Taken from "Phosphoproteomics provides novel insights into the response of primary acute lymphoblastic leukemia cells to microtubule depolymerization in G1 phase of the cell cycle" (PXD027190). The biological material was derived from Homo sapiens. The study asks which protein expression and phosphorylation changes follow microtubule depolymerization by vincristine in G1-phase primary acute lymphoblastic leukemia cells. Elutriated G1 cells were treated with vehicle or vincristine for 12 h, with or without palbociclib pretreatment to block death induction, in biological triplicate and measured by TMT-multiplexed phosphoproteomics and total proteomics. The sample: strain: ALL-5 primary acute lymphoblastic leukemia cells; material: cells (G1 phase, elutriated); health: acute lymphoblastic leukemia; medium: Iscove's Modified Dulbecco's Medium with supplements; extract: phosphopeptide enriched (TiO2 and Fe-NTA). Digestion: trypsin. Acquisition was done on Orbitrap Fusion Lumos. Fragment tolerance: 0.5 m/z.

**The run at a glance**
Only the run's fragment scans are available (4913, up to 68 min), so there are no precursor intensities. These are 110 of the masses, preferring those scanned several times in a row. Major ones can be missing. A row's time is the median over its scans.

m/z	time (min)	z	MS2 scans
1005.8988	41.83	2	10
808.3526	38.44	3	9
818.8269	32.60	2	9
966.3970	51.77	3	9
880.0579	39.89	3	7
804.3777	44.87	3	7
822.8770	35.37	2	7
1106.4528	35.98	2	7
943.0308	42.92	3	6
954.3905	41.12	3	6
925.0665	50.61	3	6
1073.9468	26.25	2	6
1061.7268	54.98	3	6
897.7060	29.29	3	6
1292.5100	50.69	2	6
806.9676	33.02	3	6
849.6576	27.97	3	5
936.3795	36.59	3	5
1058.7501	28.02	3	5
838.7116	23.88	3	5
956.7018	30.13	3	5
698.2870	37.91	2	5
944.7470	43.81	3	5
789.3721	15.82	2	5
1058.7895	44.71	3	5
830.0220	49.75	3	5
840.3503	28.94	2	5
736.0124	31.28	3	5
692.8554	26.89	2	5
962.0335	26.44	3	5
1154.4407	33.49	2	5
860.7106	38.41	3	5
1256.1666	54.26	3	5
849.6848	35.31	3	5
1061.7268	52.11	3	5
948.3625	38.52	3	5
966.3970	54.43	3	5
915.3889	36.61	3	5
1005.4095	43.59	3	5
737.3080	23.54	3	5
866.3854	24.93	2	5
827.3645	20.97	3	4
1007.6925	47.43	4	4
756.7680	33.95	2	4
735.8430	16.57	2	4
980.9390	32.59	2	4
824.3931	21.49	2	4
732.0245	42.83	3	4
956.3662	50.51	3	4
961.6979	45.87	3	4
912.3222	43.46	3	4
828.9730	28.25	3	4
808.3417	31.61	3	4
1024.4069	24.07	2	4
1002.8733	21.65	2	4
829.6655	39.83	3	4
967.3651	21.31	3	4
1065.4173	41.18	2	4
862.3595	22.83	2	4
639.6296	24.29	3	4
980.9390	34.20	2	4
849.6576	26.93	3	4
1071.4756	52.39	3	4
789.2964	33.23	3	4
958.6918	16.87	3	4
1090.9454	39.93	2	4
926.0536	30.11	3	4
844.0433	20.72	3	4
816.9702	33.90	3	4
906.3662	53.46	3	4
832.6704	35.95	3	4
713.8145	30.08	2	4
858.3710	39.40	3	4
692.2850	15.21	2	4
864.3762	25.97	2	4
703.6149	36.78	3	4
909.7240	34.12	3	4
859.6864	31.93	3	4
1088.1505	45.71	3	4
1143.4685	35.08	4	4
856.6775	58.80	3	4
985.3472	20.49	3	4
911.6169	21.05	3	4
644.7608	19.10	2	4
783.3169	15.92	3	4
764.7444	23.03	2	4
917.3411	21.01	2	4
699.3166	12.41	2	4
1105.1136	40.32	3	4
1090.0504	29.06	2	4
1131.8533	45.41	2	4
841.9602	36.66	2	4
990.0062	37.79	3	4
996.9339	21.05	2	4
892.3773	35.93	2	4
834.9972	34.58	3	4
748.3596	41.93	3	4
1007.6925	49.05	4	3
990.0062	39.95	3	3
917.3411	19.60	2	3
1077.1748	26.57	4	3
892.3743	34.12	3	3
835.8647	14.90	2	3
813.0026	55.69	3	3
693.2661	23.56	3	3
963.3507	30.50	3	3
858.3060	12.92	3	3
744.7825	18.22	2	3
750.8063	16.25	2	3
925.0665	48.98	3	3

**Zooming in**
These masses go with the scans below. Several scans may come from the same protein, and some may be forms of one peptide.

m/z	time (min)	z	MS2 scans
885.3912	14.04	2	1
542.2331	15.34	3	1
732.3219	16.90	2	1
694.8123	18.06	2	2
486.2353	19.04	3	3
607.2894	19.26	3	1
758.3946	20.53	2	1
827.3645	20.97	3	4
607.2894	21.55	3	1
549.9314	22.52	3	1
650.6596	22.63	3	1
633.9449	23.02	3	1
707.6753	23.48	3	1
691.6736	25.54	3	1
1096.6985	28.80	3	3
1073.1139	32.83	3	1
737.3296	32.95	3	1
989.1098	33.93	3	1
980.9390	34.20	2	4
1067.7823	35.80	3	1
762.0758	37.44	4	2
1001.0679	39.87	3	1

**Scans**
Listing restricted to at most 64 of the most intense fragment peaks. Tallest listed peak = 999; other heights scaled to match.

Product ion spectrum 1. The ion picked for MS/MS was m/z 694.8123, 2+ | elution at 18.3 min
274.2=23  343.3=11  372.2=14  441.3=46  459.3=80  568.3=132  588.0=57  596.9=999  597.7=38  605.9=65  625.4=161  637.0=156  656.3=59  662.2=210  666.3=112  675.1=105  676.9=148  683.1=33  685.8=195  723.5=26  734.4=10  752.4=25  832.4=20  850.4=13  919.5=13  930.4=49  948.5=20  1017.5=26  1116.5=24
Peptide call: (+229.16)-AASPS(+79.97)PQS(+79.97)VR
Certainty: 0.95
Other contenders: none close
Peaks accounted for: y2 = 274.2 | y3-H3PO4 = 343.3 | y3 = 441.3 | b3 = 459.3 | y5-H3PO4 = 568.3 | b5-H3PO4 = 625.4 | y5 = 666.3 | prec-H2O(2+) = 685.8 | b5 = 723.5 | y7-H3PO4 = 832.4 | b7-H3PO4 = 850.4 | y8-H3PO4 = 919.5 | b7 = 948.5 | b9-H3PO4 = 1116.5

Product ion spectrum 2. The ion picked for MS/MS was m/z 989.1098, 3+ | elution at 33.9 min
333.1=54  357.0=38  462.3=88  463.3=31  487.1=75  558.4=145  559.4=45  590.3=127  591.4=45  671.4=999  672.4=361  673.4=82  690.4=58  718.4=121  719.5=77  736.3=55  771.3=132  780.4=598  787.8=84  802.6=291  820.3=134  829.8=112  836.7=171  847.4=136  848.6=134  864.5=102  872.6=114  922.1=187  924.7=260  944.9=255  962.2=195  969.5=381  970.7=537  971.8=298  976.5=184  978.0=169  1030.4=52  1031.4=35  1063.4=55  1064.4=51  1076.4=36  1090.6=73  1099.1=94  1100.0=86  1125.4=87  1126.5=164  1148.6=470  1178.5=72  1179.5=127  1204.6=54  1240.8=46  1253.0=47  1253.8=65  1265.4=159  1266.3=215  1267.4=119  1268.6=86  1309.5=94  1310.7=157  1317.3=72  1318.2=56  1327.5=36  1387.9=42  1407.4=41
Peptide call: (+229.16)-QEAIPDLEDSPPVS(+79.97)DSEEQQESAR
Certainty: 0.80
Other contenders: (+229.16)-QEAIPDLEDS(+79.97)PPVSDSEEQQESAR (0.10)
The site of the modification is ambiguous.
Peaks accounted for under the best match: y3 = 333.1 | y4 = 462.3 | y4+i = 463.3 | b2 = 487.1 | b3 = 558.4 | b3+i = 559.4 | y5 = 590.3 | y5+i = 591.4 | b4 = 671.4 | b4+i = 672.4 | y6 = 718.4 | y13(2+) or y14-H3PO4(2+) = 771.3 | y14(2+) = 820.3 | y7 = 847.4 | y8 = 976.5 | y9 = 1063.4 | y19-H2O(2+) = 1090.6 | y20-H3PO4(2+) = 1099.1 | b8 = 1125.4 | y10 = 1178.5 | b19-H2O(2+) = 1179.5 | y21(2+) = 1204.6 | b9 = 1240.8 | b10-NH3 = 1310.7 | b21(2+) = 1317.3

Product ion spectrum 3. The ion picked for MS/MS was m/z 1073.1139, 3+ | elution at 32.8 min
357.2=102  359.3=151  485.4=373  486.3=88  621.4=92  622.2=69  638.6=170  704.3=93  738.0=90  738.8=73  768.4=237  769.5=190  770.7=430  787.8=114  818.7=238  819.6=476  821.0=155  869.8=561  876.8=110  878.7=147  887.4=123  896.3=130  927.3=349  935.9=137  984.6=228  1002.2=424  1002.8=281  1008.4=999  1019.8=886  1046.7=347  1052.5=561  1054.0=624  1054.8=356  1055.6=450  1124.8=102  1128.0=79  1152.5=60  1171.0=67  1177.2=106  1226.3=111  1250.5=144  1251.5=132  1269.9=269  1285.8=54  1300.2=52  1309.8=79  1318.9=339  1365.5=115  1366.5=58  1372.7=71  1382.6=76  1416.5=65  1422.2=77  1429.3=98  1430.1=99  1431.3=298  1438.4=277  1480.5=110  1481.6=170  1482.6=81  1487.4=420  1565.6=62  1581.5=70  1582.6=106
Peptide call: (+229.16)-SVS(+79.97)PVQDLDDDTPPSPAHS(+79.97)DM(+15.99)PYDAR
Certainty: 0.45
Other contenders: (+229.16)-SVS(+79.97)PVQDLDDDTPPS(+79.97)PAHSDM(+15.99)PYDAR (0.35)
The site of the modification is ambiguous.
Peaks accounted for under the best match: b3-H3PO4 = 485.4 | b3-H3PO4+i = 486.3 | y5 = 621.4 | y6 = 768.4 | y13(2+) = 770.7 | y14(2+) = 818.7 | y15(2+) = 869.8 | y16(2+) = 927.3 | y17(2+) = 984.6 | b9-H3PO4 = 1152.5 | y21-H3PO4(2+) = 1171.0 | b9 or b21-H3PO4(2+) = 1250.5 | y22(2+) = 1269.9 | b10 = 1365.5 | b10+i = 1366.5 | b11-H3PO4 = 1382.6 | b23(2+) = 1429.3 | b11 = 1480.5 | b12 = 1581.5

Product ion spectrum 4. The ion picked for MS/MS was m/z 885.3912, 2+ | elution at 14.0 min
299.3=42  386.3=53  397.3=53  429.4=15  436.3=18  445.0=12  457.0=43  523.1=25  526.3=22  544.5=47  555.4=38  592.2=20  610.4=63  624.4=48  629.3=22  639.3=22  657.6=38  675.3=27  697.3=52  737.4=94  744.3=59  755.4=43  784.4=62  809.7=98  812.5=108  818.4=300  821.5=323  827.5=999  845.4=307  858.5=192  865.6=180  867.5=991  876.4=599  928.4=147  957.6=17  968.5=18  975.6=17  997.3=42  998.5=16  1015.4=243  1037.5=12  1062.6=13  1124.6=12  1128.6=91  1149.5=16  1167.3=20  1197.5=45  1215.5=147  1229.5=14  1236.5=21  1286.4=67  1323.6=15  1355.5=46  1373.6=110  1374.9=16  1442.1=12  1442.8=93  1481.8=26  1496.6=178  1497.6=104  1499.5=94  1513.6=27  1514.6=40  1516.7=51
Peptide call: (+229.16)-S(+79.97)SASLSGSSSSSSSSR
Certainty: 0.95
Other contenders: none close
Peaks accounted for: b2-H3PO4 = 386.3 | b1 = 397.3 | y4 = 436.3 | b4-H3PO4 = 544.5 | b3 = 555.4 | y6-H2O = 592.2 | y6 = 610.4 | b4-H2O = 624.4 | b5-H3PO4 = 657.6 | y7 = 697.3 | b5-H2O = 737.4 | b6-H3PO4 = 744.3 | b5 = 755.4 | y8 = 784.4 | prec-H2O(2+) = 876.4 | y10 = 928.4 | b9-H3PO4 = 975.6 | y11 = 1015.4 | b10-H3PO4 = 1062.6 | y12 = 1128.6 | y13-H2O = 1197.5 | y13 = 1215.5 | b12-H3PO4 = 1236.5 | b13-H3PO4 = 1323.6 | y15-H2O = 1355.5 | y15 = 1373.6

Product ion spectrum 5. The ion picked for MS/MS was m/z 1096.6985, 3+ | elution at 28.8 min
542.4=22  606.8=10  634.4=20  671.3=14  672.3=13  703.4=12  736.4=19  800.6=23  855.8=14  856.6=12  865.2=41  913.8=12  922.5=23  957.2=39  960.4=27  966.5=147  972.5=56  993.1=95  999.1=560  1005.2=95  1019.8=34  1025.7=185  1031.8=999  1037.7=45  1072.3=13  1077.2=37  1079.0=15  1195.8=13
Peptide call: no reliable match

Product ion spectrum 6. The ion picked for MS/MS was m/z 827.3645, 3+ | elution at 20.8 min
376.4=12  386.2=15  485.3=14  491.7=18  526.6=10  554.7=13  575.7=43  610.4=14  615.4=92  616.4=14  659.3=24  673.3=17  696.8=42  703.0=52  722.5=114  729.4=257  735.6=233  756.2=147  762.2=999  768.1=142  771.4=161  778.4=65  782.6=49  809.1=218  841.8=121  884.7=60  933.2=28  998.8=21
Peptide call: (+229.16)-RVS(+79.97)SSRS(+79.97)VS(+79.97)GS(+79.97)PEPAAK(+229.16)
Certainty: 0.20
Other contenders: (+229.16)-RVSS(+79.97)SRS(+79.97)VS(+79.97)GS(+79.97)PEPAAK(+229.16) (0.15); (+229.16)-RVS(+79.97)S(+79.97)SRSVS(+79.97)GS(+79.97)PEPAAK(+229.16) (0.15); (+229.16)-RVS(+79.97)SS(+79.97)RSVS(+79.97)GS(+79.97)PEPAAK(+229.16) (0.10)
The site of the modification is ambiguous.
Peaks accounted for under the best match: b1 = 386.2 | b2 = 485.3 | y4 = 615.4 | y4+i = 616.4 | b9-H3PO4(2+) = 659.3 | b4-NH3 = 722.5 | b11-H3PO4(2+) = 771.4 | y6 = 841.8

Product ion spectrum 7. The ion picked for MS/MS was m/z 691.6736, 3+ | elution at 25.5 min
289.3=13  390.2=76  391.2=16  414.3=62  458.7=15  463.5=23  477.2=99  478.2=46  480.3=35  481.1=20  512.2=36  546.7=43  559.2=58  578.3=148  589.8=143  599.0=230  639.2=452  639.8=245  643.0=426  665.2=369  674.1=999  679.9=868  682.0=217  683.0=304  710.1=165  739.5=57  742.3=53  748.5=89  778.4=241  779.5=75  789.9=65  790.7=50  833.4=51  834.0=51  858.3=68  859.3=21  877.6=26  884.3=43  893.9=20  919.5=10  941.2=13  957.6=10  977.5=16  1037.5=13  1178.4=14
Peptide call: (+229.16)-TT(+79.97)PTPSTNSVLSTSTNR
Certainty: 0.70
Other contenders: (+229.16)-TTPT(+79.97)PSTNSVLSTSTNR (0.15); (+229.16)-T(+79.97)TPTPSTNSVLSTSTNR (0.15)
The site of the modification is ambiguous.
Peaks accounted for under the best match: y3 = 390.2 | y3+i = 391.2 | b2-H3PO4 = 414.3 | y4 = 477.2 | b2 = 512.2 | y5 = 578.3 | b9-H2O(2+) = 589.8 | b9(2+) = 599.0 | b10-H2O(2+) = 639.2 | y6 = 665.2 | b4 = 710.1 | b12-H2O(2+) = 739.5 | b12(2+) = 748.5 | y7 = 778.4 | y7+i = 779.5 | b13-H2O(2+) = 789.9 | b14-H2O(2+) = 833.4 | y8 = 877.6

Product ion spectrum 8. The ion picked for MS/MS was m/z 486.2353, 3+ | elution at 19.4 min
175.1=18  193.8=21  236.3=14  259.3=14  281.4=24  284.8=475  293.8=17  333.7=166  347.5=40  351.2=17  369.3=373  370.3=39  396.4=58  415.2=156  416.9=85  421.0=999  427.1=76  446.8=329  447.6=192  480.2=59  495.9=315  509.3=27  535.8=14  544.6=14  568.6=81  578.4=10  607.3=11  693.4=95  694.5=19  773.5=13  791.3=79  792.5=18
Peptide call: (+229.16)-RLS(+79.97)PSAS(+79.97)PPR
Certainty: 0.95
Other contenders: none close
Peaks accounted for: b1(2+) = 193.8 | b3-H3PO4(2+) = 284.8 | b3(2+) or b4-H3PO4(2+) = 333.7 | y3 = 369.3 | y3+i = 370.3 | y7(2+) = 396.4 | b5-H2O(2+) = 416.9 | b7-H3PO4(2+) = 495.9 | y5-H3PO4 = 509.3 | b3-H3PO4 = 568.6 | y5 = 607.3 | y7-H3PO4 = 693.4 | y7 = 791.3 | y7+i = 792.5

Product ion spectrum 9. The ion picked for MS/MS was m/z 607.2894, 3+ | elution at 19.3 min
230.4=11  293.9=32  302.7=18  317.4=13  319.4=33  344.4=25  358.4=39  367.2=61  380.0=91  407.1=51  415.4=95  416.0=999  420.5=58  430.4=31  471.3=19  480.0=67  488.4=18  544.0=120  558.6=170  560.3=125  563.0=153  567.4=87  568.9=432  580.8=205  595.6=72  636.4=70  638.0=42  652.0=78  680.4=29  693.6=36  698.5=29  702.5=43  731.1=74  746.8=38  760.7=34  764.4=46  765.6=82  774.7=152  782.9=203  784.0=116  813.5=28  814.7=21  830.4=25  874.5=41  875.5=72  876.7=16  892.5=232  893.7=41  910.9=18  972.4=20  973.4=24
Peptide call: (+229.16)-SLREDQQS(+79.97)FTGSR
Certainty: 0.95
Other contenders: none close
Peaks accounted for: b3(2+) = 293.9 | b5(2+) = 416.0 | b2 = 430.4 | b6(2+) = 480.0 | b7(2+) = 544.0 | y5 = 567.4 | y10-H3PO4(2+) = 568.9 | y6-H3PO4 = 636.4 | b9-H3PO4(2+) = 652.0 | b10-H3PO4(2+) = 702.5 | b11-H3PO4(2+) = 731.1 | y7-H3PO4 = 764.4 | b12-H3PO4(2+) = 774.7 | b5-NH3 = 813.5 | b5 = 830.4 | y8-H3PO4 = 892.5 | y8-H3PO4+i = 893.7 | y8-NH3 = 973.4

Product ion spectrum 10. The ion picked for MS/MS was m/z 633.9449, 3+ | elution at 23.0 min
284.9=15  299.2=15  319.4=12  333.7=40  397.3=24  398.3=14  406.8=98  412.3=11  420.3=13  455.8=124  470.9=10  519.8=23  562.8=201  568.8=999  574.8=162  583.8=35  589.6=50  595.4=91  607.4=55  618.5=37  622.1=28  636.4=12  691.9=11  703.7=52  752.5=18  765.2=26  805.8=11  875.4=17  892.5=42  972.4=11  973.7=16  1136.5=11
Against scan 9, the neutral mass is about 79.97 Da heavier. Shifted by that mass, divided by the ion's charge: that scan's b3(2+) to 333.7, b5(2+) to 455.8, b6(2+) to 519.8, b7(2+) to 583.8.
Peptide call: (+229.16)-S(+79.97)LREDQQS(+79.97)FTGSR
Certainty: 0.95
Other contenders: none close
Peaks accounted for: b3(2+) = 333.7 | b1 = 397.3 | b5-H3PO4(2+) = 406.8 | b5(2+) = 455.8 | b6(2+) = 519.8 | y10-H3PO4(2+) = 568.8 | b7-H2O(2+) = 574.8 | b7(2+) = 583.8 | b8-H3PO4(2+) = 618.5 | y6-H3PO4 = 636.4 | y12-H3PO4(2+) = 703.7

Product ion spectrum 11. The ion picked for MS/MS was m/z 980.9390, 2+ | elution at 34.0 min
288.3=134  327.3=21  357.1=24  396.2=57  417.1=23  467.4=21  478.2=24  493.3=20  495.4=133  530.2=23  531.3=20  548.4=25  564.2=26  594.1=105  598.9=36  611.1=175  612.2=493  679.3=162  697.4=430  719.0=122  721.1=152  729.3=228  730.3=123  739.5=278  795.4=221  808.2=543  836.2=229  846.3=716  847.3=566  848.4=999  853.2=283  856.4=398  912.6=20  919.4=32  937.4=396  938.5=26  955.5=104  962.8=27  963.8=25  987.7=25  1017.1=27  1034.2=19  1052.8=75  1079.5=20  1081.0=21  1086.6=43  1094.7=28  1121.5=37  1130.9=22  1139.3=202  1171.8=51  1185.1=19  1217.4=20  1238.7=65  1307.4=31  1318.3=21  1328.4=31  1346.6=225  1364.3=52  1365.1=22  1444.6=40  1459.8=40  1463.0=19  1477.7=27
Peptide call: unidentified

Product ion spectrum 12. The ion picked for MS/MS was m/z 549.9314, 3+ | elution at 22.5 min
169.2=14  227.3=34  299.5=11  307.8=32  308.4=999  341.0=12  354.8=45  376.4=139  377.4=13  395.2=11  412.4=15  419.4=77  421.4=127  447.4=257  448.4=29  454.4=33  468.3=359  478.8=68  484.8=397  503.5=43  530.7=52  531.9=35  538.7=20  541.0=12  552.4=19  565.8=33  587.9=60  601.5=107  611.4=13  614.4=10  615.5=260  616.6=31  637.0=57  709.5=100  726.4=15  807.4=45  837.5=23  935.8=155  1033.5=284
Peptide call: (+229.16)-SVS(+79.97)GS(+79.97)PEPAAK(+229.16)
Certainty: 0.60
Other contenders: (+229.16)-S(+79.97)VSGS(+79.97)PEPAAK(+229.16) (0.30); (+229.16)-S(+79.97)VS(+79.97)GSPEPAAK(+229.16) (0.10)
The site of the modification is ambiguous.
Peaks accounted for under the best match: y4(2+) = 308.4 | y1 = 376.4 | y1+i = 377.4 | y6(2+) = 421.4 | y2 = 447.4 | y2+i = 448.4 | b7-H3PO4(2+) = 468.3 | b8(2+) = 565.8 | b10-H3PO4(2+) = 587.9 | b9(2+) = 601.5 | y4 = 615.5 | y4+i = 616.6 | b10(2+) = 637.0 | b5-H3PO4 = 709.5 | b5 = 807.4 | b7 = 1033.5

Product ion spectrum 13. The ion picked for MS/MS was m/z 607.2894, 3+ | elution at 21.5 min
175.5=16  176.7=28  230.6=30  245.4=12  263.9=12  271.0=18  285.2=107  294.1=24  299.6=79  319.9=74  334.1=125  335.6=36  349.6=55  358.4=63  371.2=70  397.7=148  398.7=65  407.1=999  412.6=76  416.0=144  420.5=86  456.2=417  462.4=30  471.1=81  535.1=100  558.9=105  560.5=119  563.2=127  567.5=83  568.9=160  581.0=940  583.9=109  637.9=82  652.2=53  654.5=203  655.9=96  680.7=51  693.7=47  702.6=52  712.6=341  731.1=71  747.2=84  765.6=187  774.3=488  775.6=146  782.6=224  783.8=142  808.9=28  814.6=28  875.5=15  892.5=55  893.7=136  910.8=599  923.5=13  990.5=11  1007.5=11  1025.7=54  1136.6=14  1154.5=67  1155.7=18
Peptide call: (+229.16)-S(+79.97)LREDQQSFTGSR
Certainty: 0.99
Other contenders: none close
Peaks accounted for: b3(2+) = 334.1 | b4-H3PO4(2+) = 349.6 | b5-H3PO4(2+) = 407.1 | b2-H3PO4 = 412.6 | y4 = 420.5 | b6-H3PO4(2+) = 471.1 | b7-H3PO4(2+) = 535.1 | y5 = 567.5 | b7(2+) = 583.9 | b9-H3PO4(2+) = 652.2 | y6 = 654.5 | y11(2+) = 655.9 | b10-H3PO4(2+) = 702.6 | y12(2+) = 712.6 | b11-H3PO4(2+) = 731.1 | y7-NH3 = 765.6 | y7 = 782.6 | y7+i = 783.8 | b12-H2O(2+) = 814.6 | b5-NH3 or y8-NH3 = 893.7 | y8 or b5 = 910.8 | y9 = 1025.7 | y10 = 1154.5

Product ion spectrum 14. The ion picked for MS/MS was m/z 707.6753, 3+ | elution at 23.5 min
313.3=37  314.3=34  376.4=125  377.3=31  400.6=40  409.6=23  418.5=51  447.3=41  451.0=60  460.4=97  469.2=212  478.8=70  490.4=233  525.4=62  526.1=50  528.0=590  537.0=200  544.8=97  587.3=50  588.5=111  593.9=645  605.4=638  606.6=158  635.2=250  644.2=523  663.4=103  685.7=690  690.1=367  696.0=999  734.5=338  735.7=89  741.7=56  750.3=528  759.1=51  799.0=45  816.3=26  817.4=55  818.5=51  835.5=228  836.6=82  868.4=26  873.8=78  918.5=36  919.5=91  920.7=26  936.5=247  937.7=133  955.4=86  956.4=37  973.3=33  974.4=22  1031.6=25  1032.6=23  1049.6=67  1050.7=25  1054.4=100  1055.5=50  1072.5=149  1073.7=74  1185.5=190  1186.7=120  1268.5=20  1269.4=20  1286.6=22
Peptide call: (+229.16)-SNS(+79.97)NSSSVITTEDNK(+229.16)
Certainty: 0.50
Other contenders: (+229.16)-SNSNS(+79.97)SSVITTEDNK(+229.16) (0.30); (+229.16)-S(+79.97)NSNSSSVITTEDNK(+229.16) (0.10); (+229.16)-SNSNSS(+79.97)SVITTEDNK(+229.16) (0.10)
The site of the modification is ambiguous.
Peaks accounted for under the best match: y1 = 376.4 | y1+i = 377.3 | y2 = 490.4 | y7(2+) = 525.4 | b8-H2O(2+) = 528.0 | b8(2+) = 537.0 | y3-H2O = 587.3 | y3-NH3 = 588.5 | y3 = 605.4 | b10(2+) = 644.2 | b11-H2O(2+) = 685.7 | y4 = 734.5 | y4+i = 735.7 | b12(2+) = 759.1 | y5-H2O = 817.4 | y5 = 835.5 | y5+i = 836.6 | b6-H2O = 868.4 | y6-H2O = 918.5 | y6-NH3 = 919.5 | y6-NH3+i = 920.7 | y6 = 936.5 | b7-H2O = 955.4 | b7 = 973.3 | b7+i = 974.4 | y7 = 1049.6 | y7+i = 1050.7 | b8-H2O = 1054.4 | b8 = 1072.5 | b9 = 1185.5 | b10 = 1286.6

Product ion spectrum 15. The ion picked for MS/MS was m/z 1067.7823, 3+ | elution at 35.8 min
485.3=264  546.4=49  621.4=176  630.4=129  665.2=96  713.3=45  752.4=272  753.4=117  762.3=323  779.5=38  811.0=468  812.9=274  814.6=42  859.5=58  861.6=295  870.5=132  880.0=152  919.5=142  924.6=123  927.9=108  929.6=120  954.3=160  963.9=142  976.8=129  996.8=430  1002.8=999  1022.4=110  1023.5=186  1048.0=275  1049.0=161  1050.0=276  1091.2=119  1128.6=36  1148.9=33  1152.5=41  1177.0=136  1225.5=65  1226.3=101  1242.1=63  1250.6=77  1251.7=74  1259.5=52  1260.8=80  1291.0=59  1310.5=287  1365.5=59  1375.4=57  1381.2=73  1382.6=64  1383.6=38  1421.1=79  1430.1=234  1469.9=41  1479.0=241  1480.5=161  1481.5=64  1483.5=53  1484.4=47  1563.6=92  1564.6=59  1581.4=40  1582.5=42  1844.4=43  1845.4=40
Peptide call: (+229.16)-SVS(+79.97)PVQDLDDDTPPS(+79.97)PAHSDMPYDAR
Certainty: 0.90
Other contenders: (+229.16)-S(+79.97)VSPVQDLDDDTPPS(+79.97)PAHSDMPYDAR (0.10)
The site of the modification is ambiguous.
Peaks accounted for under the best match: b3-H3PO4 = 485.3 | y9(2+) = 546.4 | y5 = 621.4 | y11(2+) = 630.4 | y13-H3PO4(2+) = 713.3 | y6 = 752.4 | y6+i = 753.4 | y13(2+) = 762.3 | b5 = 779.5 | y14(2+) = 811.0 | y15(2+) = 861.6 | b7-H3PO4 = 924.6 | y24(3+) = 929.6 | y8 = 954.3 | y17(2+) = 976.8 | b7 = 1022.4 | b9-H3PO4 = 1152.5 | b20-H3PO4(2+) = 1177.0 | b20(2+) = 1225.5 | b21-H3PO4(2+) = 1242.1 | b9 = 1250.6 | b9+i = 1251.7 | y11 = 1259.5 | y23(2+) = 1310.5 | b10 = 1365.5 | b11-H3PO4 = 1382.6 | b11-H3PO4+i = 1383.6 | b23(2+) = 1421.1 | b24(2+) = 1479.0 | b11 = 1480.5 | b11+i = 1481.5 | b12-H2O = 1563.6

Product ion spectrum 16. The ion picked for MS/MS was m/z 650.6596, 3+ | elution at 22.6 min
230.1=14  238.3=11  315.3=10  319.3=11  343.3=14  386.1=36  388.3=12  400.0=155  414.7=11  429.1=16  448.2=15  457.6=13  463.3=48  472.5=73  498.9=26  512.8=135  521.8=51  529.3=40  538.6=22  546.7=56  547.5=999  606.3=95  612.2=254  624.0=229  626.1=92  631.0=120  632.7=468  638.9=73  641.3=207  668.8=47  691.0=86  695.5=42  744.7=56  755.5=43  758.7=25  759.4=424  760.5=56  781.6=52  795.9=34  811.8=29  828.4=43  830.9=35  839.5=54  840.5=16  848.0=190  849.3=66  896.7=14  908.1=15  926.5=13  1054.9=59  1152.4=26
Peptide call: (+229.16)-LEGIRPES(+79.97)PAQGSGSR
Certainty: 0.99
Other contenders: none close
Peaks accounted for: b5(2+) = 400.0 | y5 = 463.3 | b2 = 472.5 | b7(2+) = 512.8 | b3 = 529.3 | b8-H3PO4(2+) = 547.5 | y12-H3PO4(2+) = 606.3 | y14-H3PO4(2+) = 691.0 | b11-H3PO4(2+) = 695.5 | b11(2+) = 744.7 | y15-H3PO4(2+) = 755.5 | y8 = 759.4 | y8+i = 760.5 | b5-NH3 = 781.6 | y9-H3PO4 = 828.4 | b15-H3PO4(2+) = 839.5 | y9 = 926.5 | y11 = 1152.4

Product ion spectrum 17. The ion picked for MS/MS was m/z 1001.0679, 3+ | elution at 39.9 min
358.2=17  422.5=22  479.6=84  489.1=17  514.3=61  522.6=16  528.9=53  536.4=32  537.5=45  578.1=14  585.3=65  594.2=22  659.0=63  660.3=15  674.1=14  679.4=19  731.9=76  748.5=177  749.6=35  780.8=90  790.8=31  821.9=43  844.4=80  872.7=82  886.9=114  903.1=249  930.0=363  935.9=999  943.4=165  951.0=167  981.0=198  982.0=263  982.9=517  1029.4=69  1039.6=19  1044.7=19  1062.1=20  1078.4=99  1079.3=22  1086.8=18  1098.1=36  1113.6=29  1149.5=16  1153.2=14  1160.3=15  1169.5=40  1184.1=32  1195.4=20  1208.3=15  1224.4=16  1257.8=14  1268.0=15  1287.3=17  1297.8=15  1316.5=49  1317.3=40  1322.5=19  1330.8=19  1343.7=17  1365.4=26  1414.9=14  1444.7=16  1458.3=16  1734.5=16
Peptide call: not identified

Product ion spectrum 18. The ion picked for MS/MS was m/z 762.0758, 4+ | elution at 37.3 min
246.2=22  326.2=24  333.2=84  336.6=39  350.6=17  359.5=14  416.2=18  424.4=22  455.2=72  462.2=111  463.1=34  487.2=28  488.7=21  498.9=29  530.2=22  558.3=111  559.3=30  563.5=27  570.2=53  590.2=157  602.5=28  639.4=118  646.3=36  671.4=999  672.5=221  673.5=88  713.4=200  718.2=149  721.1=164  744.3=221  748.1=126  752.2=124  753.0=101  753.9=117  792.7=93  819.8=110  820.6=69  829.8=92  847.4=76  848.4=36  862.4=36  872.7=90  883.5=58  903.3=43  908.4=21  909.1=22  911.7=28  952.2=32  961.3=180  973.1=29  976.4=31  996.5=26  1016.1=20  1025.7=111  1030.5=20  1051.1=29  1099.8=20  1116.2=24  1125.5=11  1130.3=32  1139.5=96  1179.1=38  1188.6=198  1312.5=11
Peptide call: (+229.16)-QEAIPDLEDS(+79.97)PPVS(+79.97)DSEEQQESAR
Certainty: 0.55
Other contenders: (+229.16)-QEAIPDLEDS(+79.97)PPVSDS(+79.97)EEQQESAR (0.40)
The site of the modification is ambiguous.
Peaks accounted for under the best match: y2 = 246.2 | y3 = 333.2 | y7(2+) = 424.4 | y4 = 462.2 | y4+i = 463.1 | b2 = 487.2 | y8(2+) = 488.7 | b3 = 558.3 | b3+i = 559.3 | y5 or y10(2+) = 590.2 | b4 = 671.4 | b4+i = 672.5 | y6 = 718.2 | b12-H2O(2+) = 792.7 | y14(2+) = 819.8 | y7 = 847.4 | y7+i = 848.4 | b6 = 883.5 | y15(2+) = 903.3 | y16(2+) = 961.3 | b7 = 996.5 | y17(2+) = 1025.7 | b17-H3PO4(2+) = 1051.1 | y19(2+) = 1139.5

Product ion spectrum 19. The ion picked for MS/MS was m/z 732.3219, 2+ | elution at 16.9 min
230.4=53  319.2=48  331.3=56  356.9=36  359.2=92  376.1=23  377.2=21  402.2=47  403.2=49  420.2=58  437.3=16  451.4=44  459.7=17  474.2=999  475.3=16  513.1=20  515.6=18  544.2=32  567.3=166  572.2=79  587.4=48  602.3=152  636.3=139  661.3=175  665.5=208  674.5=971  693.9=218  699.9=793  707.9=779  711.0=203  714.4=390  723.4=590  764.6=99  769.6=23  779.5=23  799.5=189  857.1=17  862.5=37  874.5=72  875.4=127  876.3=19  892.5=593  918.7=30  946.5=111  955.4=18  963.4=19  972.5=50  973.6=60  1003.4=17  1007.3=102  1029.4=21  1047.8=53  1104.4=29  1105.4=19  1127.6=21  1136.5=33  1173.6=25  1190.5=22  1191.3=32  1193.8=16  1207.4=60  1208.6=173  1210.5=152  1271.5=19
Peptide call: (+229.16)-EDQQS(+79.97)FTGSR
Certainty: 0.99
Other contenders: none close
Peaks accounted for: y3 = 319.2 | a1 = 331.3 | b1 = 359.2 | y4-H2O = 402.2 | y4-NH3 = 403.2 | y4 = 420.2 | b2 = 474.2 | b2+i = 475.3 | y5 = 567.3 | b3 = 602.3 | y6-H3PO4 = 636.3 | prec-H2O(2+) = 723.4 | y7-H3PO4 = 764.6 | b5-H3PO4 = 799.5 | y7 = 862.5 | y8-H3PO4 = 892.5 | b6-H3PO4 = 946.5 | y8-H2O = 972.5 | y9-H3PO4 = 1007.3 | b8-H3PO4 = 1104.4 | b7-H2O = 1127.6 | b9-H3PO4 = 1191.3 | b9-H2O = 1271.5

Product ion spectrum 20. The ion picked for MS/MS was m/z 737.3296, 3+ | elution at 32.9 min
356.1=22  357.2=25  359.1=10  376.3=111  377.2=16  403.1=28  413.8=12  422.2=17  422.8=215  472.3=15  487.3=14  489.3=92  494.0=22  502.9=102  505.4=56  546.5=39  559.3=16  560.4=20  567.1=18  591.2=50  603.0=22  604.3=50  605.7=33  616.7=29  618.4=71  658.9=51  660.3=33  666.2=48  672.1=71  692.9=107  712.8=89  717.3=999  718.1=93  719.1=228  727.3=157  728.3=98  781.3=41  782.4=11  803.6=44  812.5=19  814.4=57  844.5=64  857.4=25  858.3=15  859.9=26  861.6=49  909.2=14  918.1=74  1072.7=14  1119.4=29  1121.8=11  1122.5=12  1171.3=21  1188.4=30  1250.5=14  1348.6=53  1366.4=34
Peptide call: (+229.16)-EISS(+79.97)S(+79.97)PESC(+57.02)PEEIK(+229.16)
Certainty: 0.80
Other contenders: (+229.16)-EIS(+79.97)SS(+79.97)PESC(+57.02)PEEIK(+229.16) (0.15)
The site of the modification is ambiguous.
Peaks accounted for under the best match: y1 = 376.3 | y1+i = 377.2 | y5(2+) = 422.8 | y2 = 489.3 | y6(2+) = 502.9 | y7(2+) = 546.5 | y3 = 618.4 | y5 = 844.5 | b7 = 1119.4 | b8-H2O = 1188.4 | b9-H2O = 1348.6 | b9 = 1366.4

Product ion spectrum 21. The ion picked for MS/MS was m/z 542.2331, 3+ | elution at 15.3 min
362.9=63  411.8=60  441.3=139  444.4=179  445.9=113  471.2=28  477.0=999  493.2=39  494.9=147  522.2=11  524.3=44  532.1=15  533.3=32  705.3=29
Peptide call: (+229.16)-AAS(+79.97)PS(+79.97)PQS(+79.97)VRR
Certainty: 0.85
Other contenders: none close
Peaks accounted for: y6(2+) = 411.8 | b3-H3PO4 = 441.3 | y8-H3PO4(2+) = 494.9 | b5-H3PO4 = 705.3

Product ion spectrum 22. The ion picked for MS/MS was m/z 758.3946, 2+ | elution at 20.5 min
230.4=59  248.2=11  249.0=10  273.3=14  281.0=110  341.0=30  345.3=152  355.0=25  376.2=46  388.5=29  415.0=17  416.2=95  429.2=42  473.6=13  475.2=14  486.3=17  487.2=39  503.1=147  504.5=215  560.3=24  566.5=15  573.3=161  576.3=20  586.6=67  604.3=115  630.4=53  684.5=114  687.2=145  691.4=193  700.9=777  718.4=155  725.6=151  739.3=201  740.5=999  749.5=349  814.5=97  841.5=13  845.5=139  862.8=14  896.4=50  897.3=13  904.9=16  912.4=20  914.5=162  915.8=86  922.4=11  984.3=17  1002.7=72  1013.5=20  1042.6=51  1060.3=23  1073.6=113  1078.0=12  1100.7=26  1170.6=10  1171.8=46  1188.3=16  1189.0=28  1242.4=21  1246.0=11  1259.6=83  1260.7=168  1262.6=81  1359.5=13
Peptide call: (+229.16)-DASTLQS(+79.97)QK(+229.16)
Certainty: 0.99
Other contenders: none close
Peaks accounted for: b1 = 345.3 | y1 = 376.2 | b2 = 416.2 | y2-NH3 = 487.2 | b3 = 503.1 | y2 = 504.5 | y3-H3PO4 = 573.3 | y8(2+) = 586.6 | b4 = 604.3 | prec-H2O(2+) = 749.5 | y5-H3PO4 = 814.5 | b6 = 845.5 | b7-H3PO4 = 914.5 | y6-H3PO4 = 915.8 | y7-H3PO4 = 1002.7 | b8-H3PO4 = 1042.6 | y8-H3PO4 = 1073.6 | y7 = 1100.7 | y8 = 1171.8

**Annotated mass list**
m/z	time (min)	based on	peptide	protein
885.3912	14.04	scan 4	(+229.16)-S(+79.97)SASLSGSSSSSSSSR	SRRM1
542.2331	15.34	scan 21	(+229.16)-AAS(+79.97)PS(+79.97)PQS(+79.97)VRR	SRRM1
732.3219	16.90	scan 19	(+229.16)-EDQQS(+79.97)FTGSR	LAT2
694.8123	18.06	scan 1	(+229.16)-AASPS(+79.97)PQS(+79.97)VR	SRRM1
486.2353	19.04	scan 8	(+229.16)-RLS(+79.97)PSAS(+79.97)PPR	SRRM1
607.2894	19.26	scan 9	(+229.16)-SLREDQQS(+79.97)FTGSR	LAT2
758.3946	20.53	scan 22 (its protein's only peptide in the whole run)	(+229.16)-DASTLQS(+79.97)QK(+229.16)	HMGN4 (rests on one peptide)
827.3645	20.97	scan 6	(+229.16)-RVS(+79.97)SSRS(+79.97)VS(+79.97)GS(+79.97)PEPAAK(+229.16) (only a guess)	SRRM1, if the peptide is right
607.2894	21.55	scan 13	(+229.16)-S(+79.97)LREDQQSFTGSR	LAT2
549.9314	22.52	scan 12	(+229.16)-SVS(+79.97)GS(+79.97)PEPAAK(+229.16) (site uncertain)	SRRM1
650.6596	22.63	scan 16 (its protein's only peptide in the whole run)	(+229.16)-LEGIRPES(+79.97)PAQGSGSR	PALD1 (rests on one peptide)
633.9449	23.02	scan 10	(+229.16)-S(+79.97)LREDQQS(+79.97)FTGSR	LAT2
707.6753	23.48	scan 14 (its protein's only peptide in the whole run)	(+229.16)-SNS(+79.97)NSSSVITTEDNK(+229.16) (site uncertain)	FILIP1L (rests on one peptide)
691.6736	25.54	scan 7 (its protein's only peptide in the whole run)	(+229.16)-TT(+79.97)PTPSTNSVLSTSTNR (site uncertain)	MARK2 (or a close relative) (rests on one peptide)
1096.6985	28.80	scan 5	unknown	-
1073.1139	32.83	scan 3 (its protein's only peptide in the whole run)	(+229.16)-SVS(+79.97)PVQDLDDDTPPSPAHS(+79.97)DM(+15.99)PYDAR (only a guess)	FOXN3, if the peptide is right (rests on one peptide)
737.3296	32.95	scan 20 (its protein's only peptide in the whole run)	(+229.16)-EISS(+79.97)S(+79.97)PESC(+57.02)PEEIK(+229.16) (site uncertain)	ERCC4 (rests on one peptide)
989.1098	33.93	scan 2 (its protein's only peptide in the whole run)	(+229.16)-QEAIPDLEDSPPVS(+79.97)DSEEQQESAR (site uncertain)	DIDO1 (rests on one peptide)
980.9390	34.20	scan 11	unknown	-
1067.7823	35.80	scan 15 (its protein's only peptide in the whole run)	(+229.16)-SVS(+79.97)PVQDLDDDTPPS(+79.97)PAHSDMPYDAR (site uncertain)	FOXN3 (rests on one peptide)
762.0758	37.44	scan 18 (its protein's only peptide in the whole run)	(+229.16)-QEAIPDLEDS(+79.97)PPVS(+79.97)DSEEQQESAR (site uncertain)	DIDO1 (rests on one peptide)
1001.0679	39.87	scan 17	unknown	-

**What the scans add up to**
- Scans 1, 4, 8, 12 and 21: 5 peptides of Serine/arginine repetitive matrix protein 1 (SRRM1, Q8IYB3). These scans cover residues 351-366, 387-396, 736-746 and 752-762 of its 904 residues. Scan 6 may belong here too.
- Scans 9, 10, 13 and 19: 2 peptides of Linker for activation of T-cells family member 2 (LAT2, Q9GZY6). These scans cover residues 44-56 of its 243 residues.